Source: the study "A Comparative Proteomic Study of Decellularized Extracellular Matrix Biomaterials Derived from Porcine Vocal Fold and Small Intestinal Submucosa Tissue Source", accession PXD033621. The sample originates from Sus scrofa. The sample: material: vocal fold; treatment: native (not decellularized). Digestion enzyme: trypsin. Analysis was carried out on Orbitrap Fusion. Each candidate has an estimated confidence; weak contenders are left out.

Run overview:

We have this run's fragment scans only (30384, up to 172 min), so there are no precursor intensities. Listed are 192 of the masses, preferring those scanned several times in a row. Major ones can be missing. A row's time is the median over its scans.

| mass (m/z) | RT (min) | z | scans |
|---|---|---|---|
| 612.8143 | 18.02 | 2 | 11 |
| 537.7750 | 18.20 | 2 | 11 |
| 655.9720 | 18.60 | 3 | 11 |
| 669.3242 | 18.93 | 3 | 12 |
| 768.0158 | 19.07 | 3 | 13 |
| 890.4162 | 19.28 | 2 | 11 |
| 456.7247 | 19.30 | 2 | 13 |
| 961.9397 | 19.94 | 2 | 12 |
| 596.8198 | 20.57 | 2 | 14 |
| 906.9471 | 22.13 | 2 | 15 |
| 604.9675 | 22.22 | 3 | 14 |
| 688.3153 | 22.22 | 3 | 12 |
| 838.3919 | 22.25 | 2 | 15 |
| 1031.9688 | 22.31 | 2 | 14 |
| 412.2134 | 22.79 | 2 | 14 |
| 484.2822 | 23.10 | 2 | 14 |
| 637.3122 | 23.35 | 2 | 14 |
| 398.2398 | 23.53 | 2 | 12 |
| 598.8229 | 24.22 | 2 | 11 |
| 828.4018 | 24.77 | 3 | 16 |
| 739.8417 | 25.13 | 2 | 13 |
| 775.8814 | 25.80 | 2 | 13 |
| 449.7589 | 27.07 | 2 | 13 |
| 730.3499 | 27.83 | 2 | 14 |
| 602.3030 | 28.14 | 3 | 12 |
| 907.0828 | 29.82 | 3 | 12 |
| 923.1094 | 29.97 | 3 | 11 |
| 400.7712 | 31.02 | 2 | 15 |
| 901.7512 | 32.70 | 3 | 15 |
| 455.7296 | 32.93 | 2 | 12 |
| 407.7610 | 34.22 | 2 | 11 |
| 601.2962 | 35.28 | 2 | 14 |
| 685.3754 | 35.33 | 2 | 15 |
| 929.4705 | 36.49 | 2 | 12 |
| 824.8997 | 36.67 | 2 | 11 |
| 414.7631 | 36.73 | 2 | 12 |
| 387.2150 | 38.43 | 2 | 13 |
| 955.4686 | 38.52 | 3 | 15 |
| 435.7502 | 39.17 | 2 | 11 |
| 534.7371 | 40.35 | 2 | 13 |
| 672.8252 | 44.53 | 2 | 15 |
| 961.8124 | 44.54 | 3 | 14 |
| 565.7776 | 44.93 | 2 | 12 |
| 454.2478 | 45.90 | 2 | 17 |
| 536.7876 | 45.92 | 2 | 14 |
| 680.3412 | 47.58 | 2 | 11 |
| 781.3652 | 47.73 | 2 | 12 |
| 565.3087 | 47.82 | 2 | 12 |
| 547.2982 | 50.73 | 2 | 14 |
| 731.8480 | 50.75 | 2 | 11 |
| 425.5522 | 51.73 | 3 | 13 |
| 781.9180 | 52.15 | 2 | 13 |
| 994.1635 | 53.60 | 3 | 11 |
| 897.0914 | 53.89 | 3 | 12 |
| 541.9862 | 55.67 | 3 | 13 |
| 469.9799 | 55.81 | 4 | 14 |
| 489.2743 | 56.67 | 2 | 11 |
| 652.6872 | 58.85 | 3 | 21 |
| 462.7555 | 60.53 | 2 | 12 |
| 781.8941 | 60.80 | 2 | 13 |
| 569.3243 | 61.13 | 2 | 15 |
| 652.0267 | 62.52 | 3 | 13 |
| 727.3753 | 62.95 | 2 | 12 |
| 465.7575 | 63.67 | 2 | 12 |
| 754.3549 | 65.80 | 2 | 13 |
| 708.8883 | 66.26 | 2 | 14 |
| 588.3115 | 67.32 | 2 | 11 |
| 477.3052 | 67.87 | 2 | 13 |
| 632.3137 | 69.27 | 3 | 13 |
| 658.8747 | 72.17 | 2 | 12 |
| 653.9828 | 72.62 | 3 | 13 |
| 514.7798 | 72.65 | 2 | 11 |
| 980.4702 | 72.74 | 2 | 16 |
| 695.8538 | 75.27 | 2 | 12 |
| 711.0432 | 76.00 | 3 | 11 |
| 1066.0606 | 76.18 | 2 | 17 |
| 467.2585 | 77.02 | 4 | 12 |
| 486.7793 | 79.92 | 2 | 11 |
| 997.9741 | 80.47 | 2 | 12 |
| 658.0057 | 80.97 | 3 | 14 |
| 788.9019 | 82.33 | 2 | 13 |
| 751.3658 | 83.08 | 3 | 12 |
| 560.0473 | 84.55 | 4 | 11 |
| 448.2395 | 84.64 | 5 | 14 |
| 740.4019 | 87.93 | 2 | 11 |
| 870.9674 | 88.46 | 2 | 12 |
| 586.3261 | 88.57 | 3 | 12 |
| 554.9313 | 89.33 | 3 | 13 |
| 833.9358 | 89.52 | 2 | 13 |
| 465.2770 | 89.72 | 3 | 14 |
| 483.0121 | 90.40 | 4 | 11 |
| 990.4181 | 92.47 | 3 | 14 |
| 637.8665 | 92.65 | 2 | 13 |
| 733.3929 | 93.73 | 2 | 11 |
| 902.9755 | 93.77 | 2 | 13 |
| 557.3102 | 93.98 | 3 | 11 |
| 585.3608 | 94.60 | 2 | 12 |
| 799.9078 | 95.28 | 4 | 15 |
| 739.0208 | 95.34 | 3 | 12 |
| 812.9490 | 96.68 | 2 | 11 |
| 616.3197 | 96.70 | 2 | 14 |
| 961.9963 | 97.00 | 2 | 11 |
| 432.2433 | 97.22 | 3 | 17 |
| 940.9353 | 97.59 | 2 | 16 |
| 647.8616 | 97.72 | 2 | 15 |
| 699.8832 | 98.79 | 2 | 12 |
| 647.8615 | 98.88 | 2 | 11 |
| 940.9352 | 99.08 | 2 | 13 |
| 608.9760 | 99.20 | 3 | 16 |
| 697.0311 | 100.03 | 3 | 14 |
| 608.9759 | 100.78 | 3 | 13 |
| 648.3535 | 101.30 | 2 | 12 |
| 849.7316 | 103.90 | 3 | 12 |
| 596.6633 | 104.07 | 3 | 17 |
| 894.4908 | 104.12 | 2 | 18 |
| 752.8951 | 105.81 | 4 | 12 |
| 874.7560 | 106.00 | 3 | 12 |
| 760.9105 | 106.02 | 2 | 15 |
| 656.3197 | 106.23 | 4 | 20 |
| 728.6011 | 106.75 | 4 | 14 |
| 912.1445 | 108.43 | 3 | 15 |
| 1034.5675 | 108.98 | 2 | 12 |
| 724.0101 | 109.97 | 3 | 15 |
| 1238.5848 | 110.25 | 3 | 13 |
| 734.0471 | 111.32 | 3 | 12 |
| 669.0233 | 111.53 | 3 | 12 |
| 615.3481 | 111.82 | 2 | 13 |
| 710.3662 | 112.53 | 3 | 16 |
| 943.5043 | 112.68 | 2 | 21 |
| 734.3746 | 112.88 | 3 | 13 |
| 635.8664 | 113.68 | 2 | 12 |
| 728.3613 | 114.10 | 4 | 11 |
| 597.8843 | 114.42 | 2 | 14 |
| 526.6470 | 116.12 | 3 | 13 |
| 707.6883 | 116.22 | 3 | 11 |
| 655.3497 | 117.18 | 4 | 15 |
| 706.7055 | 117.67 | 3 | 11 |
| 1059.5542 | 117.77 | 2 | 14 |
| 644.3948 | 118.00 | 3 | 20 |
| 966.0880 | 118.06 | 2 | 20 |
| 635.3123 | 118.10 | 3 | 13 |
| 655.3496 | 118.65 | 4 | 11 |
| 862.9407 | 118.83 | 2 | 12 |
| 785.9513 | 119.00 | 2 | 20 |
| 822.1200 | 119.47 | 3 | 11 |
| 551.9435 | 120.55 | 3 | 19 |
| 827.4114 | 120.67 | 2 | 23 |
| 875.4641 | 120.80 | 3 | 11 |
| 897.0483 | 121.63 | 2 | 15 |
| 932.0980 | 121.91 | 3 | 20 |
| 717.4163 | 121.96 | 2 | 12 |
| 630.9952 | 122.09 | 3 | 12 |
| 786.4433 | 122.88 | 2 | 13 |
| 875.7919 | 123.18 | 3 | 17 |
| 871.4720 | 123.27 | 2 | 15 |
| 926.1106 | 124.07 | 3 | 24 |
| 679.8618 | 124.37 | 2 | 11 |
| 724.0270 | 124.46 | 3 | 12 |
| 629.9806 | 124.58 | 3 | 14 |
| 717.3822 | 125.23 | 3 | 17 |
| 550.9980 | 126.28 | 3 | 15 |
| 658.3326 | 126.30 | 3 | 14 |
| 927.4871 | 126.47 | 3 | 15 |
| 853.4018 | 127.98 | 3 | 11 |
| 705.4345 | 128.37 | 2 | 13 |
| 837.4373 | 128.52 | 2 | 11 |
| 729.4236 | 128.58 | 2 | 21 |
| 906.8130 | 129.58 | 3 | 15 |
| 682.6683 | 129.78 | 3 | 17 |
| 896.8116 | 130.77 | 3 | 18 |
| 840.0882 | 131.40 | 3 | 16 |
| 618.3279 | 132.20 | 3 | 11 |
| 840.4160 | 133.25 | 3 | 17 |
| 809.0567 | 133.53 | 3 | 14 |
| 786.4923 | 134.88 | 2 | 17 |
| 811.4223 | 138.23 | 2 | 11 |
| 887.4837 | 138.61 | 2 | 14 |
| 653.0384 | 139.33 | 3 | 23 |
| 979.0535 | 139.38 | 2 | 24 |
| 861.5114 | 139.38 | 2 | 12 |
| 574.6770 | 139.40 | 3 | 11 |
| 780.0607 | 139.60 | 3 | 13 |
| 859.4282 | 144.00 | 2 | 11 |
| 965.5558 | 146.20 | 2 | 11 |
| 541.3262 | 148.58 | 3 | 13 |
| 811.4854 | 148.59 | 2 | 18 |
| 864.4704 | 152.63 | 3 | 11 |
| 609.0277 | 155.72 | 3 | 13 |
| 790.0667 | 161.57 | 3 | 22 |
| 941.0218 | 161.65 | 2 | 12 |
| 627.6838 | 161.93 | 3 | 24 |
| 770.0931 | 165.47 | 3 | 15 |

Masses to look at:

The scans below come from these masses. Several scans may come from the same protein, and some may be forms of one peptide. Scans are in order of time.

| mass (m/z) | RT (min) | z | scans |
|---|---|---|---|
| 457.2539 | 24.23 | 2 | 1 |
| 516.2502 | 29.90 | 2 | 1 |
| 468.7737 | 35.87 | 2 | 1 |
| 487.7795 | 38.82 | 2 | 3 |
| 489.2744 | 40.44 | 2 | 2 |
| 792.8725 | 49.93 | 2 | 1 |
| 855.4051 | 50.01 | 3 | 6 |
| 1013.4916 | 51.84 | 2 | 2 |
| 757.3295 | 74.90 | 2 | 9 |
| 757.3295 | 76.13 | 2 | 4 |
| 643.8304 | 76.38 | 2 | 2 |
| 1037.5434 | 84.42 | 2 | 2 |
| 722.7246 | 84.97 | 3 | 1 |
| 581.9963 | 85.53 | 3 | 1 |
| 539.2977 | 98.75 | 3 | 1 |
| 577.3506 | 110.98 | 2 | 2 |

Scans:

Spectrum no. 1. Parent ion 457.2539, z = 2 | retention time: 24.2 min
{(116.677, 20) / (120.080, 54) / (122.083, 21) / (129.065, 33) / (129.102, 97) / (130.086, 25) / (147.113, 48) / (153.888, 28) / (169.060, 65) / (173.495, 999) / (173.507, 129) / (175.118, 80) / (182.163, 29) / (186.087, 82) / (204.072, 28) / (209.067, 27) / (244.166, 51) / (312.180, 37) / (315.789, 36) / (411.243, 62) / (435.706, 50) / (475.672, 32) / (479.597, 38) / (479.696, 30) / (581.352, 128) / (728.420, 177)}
Interpreted peaks: y(1) = 175.118; y(2) = 312.180; y(3) = 411.243; y(5) = 581.352; y(6) = 728.420; b(2) = 186.087; b(2)-17 = 169.060; imm F = 120.080
Match: GQFGIVHR
Confidence in the match: almost certain
Lower-ranked matches: none found

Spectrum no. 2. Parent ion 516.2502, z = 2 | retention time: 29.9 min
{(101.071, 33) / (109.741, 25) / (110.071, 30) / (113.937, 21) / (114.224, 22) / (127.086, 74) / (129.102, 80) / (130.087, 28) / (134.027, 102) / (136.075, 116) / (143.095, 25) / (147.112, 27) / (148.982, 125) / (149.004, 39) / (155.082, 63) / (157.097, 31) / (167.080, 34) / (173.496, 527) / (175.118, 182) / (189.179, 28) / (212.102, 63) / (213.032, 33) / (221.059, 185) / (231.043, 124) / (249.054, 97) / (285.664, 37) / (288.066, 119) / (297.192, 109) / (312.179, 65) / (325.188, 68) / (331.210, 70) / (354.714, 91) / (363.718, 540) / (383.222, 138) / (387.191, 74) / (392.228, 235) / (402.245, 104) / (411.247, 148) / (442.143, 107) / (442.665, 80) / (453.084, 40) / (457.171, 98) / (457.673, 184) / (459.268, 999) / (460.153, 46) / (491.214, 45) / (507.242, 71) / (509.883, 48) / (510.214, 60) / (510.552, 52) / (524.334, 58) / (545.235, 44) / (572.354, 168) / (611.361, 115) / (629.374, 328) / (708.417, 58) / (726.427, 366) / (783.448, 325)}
Interpreted peaks: y(1) = 175.118; y(3) = 331.210; y(4) = 402.245; y(5) = 459.268; y(6) = 572.354; y(7) = 629.374; y(8) = 726.427; y(8)^2 = 363.718; y(9) = 783.448; y(9)^2 = 392.228; b(2) = 249.054; b(5) = 460.153; b(2)-18 = 231.043; b(3)-18 = 288.066; b(5)-18 = 442.143; a(1) = 134.027; a(2) = 221.059; parent-18^2 = 507.242; int. GP-28 = 127.086; int. GV-28 = 129.102; int. GP = 155.082; int. GV = 157.097; int. GPG = 212.102; int. GPGL = 325.188
Match: C[+58.0055]SGPGLGAGVR
Confidence in the match: almost certain
Lower-ranked matches: none found

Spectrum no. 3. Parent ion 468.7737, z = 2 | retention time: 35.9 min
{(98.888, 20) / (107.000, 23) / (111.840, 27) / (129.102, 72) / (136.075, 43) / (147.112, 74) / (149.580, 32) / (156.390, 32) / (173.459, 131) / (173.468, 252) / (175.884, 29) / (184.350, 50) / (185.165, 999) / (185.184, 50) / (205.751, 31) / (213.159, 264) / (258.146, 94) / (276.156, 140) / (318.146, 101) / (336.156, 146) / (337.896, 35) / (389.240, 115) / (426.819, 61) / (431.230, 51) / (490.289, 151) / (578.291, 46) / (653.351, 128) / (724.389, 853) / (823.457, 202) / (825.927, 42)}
Interpreted peaks: y(1) = 147.112; y(2) = 276.156; y(3) = 389.240; y(4) = 490.289; y(5) = 653.351; y(6) = 724.389; y(7) = 823.457; b(2) = 213.159; y(1)-18 = 129.102; y(2)-18 = 258.146; a(2) = 185.165; int. AYT-18 = 318.146; int. AYT = 336.156; imm Y = 136.075
Match: IVAYTIEK
Confidence in the match: almost certain
Lower-ranked matches: none found

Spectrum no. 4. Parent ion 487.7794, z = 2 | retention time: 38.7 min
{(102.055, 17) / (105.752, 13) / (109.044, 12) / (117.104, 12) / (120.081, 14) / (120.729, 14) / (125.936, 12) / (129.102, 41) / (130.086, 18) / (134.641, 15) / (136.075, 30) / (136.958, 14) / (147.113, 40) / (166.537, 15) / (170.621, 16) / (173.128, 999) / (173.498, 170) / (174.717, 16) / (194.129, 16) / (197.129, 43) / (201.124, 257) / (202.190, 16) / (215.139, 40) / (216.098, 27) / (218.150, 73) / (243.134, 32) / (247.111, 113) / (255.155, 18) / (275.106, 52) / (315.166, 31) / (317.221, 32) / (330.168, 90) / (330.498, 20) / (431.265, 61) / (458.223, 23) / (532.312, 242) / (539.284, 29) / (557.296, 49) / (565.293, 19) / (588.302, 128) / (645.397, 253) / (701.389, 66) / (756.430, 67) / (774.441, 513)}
Interpreted peaks: y(1) = 147.113; y(2) = 218.150; y(3) = 317.221; y(4) = 431.265; y(5) = 532.312; y(6) = 645.397; y(7) = 774.441; b(2) = 201.124; b(3) = 330.168; y(1)-18 = 129.102; y(1)-17 = 130.086; y(7)-18 = 756.430; a(2) = 173.128; int. IT-18 = 197.129; int. IT = 215.139; int. TN = 216.098; int. LE = 243.134; int. TNV = 315.166; imm E = 102.055
Match: SLEITNVAK
Confidence in the match: almost certain
Lower-ranked matches: none found

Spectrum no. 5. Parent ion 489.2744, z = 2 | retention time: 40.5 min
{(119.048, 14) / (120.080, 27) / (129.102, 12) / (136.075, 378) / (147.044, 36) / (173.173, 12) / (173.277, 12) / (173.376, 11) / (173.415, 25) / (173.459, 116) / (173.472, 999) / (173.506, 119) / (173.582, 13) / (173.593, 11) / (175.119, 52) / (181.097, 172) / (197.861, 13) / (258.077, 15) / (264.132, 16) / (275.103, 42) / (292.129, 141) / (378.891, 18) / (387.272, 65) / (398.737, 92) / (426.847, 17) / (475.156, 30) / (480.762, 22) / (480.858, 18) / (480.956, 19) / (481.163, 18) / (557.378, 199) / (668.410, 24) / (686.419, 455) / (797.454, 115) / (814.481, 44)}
Interpreted peaks: y(1) = 175.119; y(3) = 387.272; y(5) = 557.378; y(6) = 686.419; y(7) = 814.481; b(2) = 292.129; y(6)-18 = 668.410; y(7)-17 = 797.454; y(7)-18^2 = 398.737; b(2)-17 = 275.103; a(2) = 264.132; parent-17^2 = 480.762; imm Y = 136.075
Match: YQEGILVR
Confidence in the match: almost certain
Lower-ranked matches: none found

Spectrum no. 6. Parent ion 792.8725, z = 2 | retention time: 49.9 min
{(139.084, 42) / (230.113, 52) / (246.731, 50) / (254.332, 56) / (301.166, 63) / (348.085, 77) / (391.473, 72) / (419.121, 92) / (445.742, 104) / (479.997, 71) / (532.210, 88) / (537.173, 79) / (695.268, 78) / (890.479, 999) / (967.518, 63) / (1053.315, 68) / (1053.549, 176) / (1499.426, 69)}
Interpreted peaks: y(9) = 890.479; y(9)^2 = 445.742; y(10) = 1053.549; b(3) = 348.085; b(4) = 419.121; b(5) = 532.210; b(6) = 695.268
Match: AC[+58.0055]DALYPPGPPSNPK
Confidence in the match: highly likely
Lower-ranked matches: none found

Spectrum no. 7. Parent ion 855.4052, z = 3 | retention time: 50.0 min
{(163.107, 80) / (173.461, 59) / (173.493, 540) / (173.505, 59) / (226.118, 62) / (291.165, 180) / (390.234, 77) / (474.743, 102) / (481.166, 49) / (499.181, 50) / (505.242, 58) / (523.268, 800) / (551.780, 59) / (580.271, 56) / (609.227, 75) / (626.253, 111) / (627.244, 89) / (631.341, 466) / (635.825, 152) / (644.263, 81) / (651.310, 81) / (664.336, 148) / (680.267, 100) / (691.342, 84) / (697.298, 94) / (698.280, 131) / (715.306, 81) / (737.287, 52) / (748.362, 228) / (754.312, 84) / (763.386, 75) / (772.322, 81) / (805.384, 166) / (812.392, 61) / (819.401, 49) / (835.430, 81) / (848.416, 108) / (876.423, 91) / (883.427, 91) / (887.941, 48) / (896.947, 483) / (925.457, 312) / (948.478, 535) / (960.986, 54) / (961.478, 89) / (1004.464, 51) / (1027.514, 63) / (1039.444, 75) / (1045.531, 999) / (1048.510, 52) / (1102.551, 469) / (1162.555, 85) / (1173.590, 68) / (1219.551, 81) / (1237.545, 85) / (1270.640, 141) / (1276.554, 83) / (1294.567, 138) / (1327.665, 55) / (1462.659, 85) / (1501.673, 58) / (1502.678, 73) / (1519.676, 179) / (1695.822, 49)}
Interpreted peaks: -
Match: no reliable match

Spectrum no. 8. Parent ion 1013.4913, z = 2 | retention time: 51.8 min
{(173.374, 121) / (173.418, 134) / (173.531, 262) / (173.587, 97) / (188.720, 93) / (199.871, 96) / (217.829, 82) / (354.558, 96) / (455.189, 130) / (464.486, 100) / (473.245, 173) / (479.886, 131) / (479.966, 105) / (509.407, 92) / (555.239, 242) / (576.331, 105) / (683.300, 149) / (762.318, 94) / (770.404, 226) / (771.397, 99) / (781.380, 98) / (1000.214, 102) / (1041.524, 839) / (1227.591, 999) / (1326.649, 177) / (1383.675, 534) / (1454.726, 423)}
Interpreted peaks: y(3) = 473.245; y(6) = 770.404; y(9) = 1041.524; y(11) = 1227.591; y(12) = 1326.649; y(13) = 1383.675; y(14) = 1454.726; b(6)-17 = 555.239; b(8)-17 = 683.300; b(9)-18 = 781.380
Match: VSAENAAGVGEPSSPTVYYK
Confidence in the match: highly likely
Lower-ranked matches: none found

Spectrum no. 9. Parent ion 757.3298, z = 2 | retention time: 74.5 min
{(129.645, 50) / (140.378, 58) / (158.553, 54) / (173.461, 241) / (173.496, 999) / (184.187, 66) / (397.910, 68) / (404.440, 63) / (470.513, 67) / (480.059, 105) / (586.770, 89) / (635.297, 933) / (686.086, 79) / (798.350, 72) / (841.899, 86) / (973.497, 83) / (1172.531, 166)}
Interpreted peaks: b(5) = 635.297
Match: GLFC[+58.0055]REDQM[+15.9949]QGR
Confidence in the match: about even
Lower-ranked matches: none found

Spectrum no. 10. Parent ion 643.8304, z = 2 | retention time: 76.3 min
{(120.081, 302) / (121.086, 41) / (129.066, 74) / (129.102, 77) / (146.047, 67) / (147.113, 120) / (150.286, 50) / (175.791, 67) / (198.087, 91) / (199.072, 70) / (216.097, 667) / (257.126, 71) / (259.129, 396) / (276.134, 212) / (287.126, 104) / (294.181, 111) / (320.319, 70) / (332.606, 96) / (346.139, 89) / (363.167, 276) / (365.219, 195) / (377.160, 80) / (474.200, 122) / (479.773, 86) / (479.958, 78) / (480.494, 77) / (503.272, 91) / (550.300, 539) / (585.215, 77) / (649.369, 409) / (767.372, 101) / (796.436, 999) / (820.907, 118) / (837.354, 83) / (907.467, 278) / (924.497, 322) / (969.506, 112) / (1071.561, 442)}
Interpreted peaks: y(1) = 147.113; y(2) = 294.181; y(3) = 365.219; y(5) = 550.300; y(6) = 649.369; y(7) = 796.436; y(8) = 924.497; y(9) = 1071.561; b(2) = 216.097; b(3) = 363.167; y(1)-18 = 129.102; y(8)-17 = 907.467; b(2)-18 = 198.087; b(2)-17 = 199.072; b(3)-17 = 346.139; b(4)-17 = 474.200; int. GQA = 257.126; int. FQ = 276.134; imm F = 120.081; imm F iso1 = 121.086
Match: TNFQFVGQAFK
Confidence in the match: almost certain
Lower-ranked matches: none found

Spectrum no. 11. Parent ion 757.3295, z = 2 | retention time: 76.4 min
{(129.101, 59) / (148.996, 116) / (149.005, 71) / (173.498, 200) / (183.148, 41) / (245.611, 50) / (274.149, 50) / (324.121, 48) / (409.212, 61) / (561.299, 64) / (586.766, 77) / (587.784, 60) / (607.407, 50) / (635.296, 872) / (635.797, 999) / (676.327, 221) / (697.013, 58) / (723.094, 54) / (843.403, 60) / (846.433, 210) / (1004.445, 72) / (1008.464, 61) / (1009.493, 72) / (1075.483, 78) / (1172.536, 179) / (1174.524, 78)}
Interpreted peaks: y(3) = 409.212; y(8) = 1004.445; y(9) = 1075.483; y(10) = 1172.536; y(10)^2 = 586.766; y(11)^2 = 635.296; y(1)-18 = 129.101; b(3)-18 = 324.121; y(11)^2 iso1 = 635.797
Match: EDPPAC[+58.0055]YATVFDK
Confidence in the match: highly likely
Lower-ranked matches: none found

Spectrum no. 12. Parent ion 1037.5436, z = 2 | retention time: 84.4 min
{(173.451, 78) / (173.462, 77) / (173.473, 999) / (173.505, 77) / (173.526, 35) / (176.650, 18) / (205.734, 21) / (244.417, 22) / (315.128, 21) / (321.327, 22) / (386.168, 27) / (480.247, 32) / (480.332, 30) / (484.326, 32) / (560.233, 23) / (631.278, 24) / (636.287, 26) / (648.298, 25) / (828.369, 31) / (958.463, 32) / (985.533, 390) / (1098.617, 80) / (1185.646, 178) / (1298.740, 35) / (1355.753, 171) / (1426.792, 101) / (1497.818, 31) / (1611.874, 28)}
Interpreted peaks: y(4) = 484.326; y(9) = 985.533; y(10) = 1098.617; y(11) = 1185.646; y(12) = 1298.740; y(13) = 1355.753; y(14) = 1426.792; y(15) = 1497.818; y(16) = 1611.874; b(6) = 648.298; b(5)-17 = 560.233; b(6)-17 = 631.278; b(10)-18 = 958.463; int. AEN = 315.128; int. AENA = 386.168
Match: VYAENAAGLSLPSETSPLVR
Confidence in the match: highly likely
Lower-ranked matches: none found

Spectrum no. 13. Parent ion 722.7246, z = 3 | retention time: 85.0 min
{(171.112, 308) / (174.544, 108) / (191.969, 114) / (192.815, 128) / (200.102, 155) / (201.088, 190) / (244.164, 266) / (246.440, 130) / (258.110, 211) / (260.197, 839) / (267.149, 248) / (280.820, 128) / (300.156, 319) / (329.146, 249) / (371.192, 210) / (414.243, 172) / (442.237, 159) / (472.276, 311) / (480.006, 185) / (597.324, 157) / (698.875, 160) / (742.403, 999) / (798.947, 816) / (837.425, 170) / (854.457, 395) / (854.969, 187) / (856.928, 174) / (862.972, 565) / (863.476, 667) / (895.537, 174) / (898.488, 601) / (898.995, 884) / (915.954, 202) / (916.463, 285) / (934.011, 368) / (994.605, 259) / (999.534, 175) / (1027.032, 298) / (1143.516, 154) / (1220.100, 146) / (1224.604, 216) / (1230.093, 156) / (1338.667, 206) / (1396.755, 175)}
Interpreted peaks: y(2) = 260.197; y(4) = 472.276; y(8) = 895.537; y(9) = 994.605; y(12) = 1396.755; y(12)^2 = 698.875; y(13)^2 = 742.403; y(14)^2 = 798.947; y(15)^2 = 862.972; y(16)^2 = 898.488; y(17)^2 = 934.011; y(19)^2 = 1027.032; b(2) = 171.112; b(3) = 300.156; b(4) = 371.192; b(5) = 442.237; y(15)-17^2 = 854.457; int. AQ = 200.102; int. EA = 201.088; int. GEA = 258.110; int. GEAA = 329.146; y(15)^2 iso1 = 863.476; y(16)^2 iso1 = 898.995
Match: LGEAAQLSC[+58.0055]QIVGRPLPDIK
Confidence in the match: almost certain
Lower-ranked matches: none found

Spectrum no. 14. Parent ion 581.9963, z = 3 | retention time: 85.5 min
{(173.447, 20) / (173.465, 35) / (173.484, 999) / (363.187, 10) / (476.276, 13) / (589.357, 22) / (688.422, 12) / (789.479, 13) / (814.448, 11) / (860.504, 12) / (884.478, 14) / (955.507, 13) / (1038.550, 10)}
Interpreted peaks: y(3) = 363.187; y(4) = 476.276; y(5) = 589.357; y(6) = 688.422; y(7) = 789.479; y(8) = 860.504; b(8) = 884.478; b(9) = 955.507; b(10)-18 = 1038.550
Match: KLALEEEAATVLISEK
Confidence in the match: highly likely
Lower-ranked matches: none found

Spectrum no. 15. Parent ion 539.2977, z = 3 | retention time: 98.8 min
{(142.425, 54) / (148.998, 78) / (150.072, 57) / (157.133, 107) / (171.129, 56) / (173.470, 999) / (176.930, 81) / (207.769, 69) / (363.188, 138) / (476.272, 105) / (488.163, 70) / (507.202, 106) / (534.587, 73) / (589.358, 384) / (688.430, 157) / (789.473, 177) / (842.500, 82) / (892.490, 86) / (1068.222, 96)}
Against scan 14, this peptide measures about 128.10 Da lighter. Shared peaks include scan 14's y(3), y(4), y(5), y(6) and y(7).
Interpreted peaks: y(3) = 363.188; y(4) = 476.272; y(5) = 589.358; y(6) = 688.430; y(7) = 789.473; y(8)-18 = 842.500; a(2) = 157.133
Match: LALEEEAATVLISEK
Confidence in the match: highly likely
Lower-ranked matches: none found

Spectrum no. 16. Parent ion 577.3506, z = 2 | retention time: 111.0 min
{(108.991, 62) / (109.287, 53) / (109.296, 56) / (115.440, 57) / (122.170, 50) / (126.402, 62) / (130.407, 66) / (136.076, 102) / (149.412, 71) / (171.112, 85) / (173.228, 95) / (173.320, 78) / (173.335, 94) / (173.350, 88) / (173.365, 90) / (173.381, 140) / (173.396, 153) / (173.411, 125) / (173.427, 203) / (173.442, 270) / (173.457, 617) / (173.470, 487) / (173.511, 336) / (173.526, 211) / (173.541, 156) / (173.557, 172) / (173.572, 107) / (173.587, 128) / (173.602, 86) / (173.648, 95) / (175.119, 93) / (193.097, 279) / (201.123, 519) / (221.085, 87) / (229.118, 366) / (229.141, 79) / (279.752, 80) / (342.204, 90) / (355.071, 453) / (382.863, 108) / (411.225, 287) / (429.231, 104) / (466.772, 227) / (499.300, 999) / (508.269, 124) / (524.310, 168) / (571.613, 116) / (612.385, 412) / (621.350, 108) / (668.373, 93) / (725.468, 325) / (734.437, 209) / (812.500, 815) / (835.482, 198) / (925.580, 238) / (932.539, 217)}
Interpreted peaks: y(1) = 175.119; y(4) = 499.300; y(5) = 612.385; y(6) = 725.468; y(7) = 812.500; y(8) = 925.580; b(2) = 229.118; b(3) = 342.204; b(4) = 429.231; b(4)-18 = 411.225; b(5)-18 = 524.310; b(7)-18 = 734.437; a(2) = 201.123
Match: DLLSLIPVQR
Confidence in the match: almost certain
Lower-ranked matches: none found

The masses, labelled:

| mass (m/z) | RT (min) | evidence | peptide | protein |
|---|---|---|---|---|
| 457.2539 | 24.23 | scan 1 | GQFGIVHR | Titin (A0A480SN35) |
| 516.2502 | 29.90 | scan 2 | C[+58.0055]SGPGLGAGVR | Filamin-C isoform b (A0A480U5F8) |
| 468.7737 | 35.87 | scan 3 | IVAYTIEK | Titin (A0A480SN35) |
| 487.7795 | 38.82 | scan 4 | SLEITNVAK | Titin (A0A480SN35) |
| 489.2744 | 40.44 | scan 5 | YQEGILVR | Titin (A0A480SN35) |
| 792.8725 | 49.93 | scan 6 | AC[+58.0055]DALYPPGPPSNPK | Titin (A0A480SN35) |
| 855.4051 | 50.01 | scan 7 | unknown | - |
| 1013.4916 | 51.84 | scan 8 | VSAENAAGVGEPSSPTVYYK | Titin (A0A480SN35) |
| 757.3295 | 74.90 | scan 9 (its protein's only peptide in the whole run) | GLFC[+58.0055]REDQM[+15.9949]QGR (uncertain) | Coiled-coil domain-containing protein (A0A8D1WG35), if the peptide is right (rests on one peptide) |
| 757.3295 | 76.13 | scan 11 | EDPPAC[+58.0055]YATVFDK | ALB |
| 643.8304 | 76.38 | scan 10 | TNFQFVGQAFK | Titin (A0A480SN35) |
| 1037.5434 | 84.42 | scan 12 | VYAENAAGLSLPSETSPLVR | Titin (A0A480SN35) |
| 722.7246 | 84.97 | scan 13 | LGEAAQLSC[+58.0055]QIVGRPLPDIK | Titin (A0A480SN35) |
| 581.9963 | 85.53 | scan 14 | KLALEEEAATVLISEK | Titin (A0A480SN35) |
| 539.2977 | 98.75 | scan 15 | LALEEEAATVLISEK | Titin (A0A480SN35) |
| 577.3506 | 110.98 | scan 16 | DLLSLIPVQR | SLC4A1 |

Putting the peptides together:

- Scans 1, 3, 4, 5, 6, 8, 10, 12, 13, 14 and 15: 11 peptides of Titin (A0A480SN35). These scans cover residues 18599-18607, 18668-18687, 19771-19785, 20832-20851, 22661-22668, 24917-24924, 25321-25340, 26035-26042, 27579-27589 and 27782-27797 of its 28113 residues.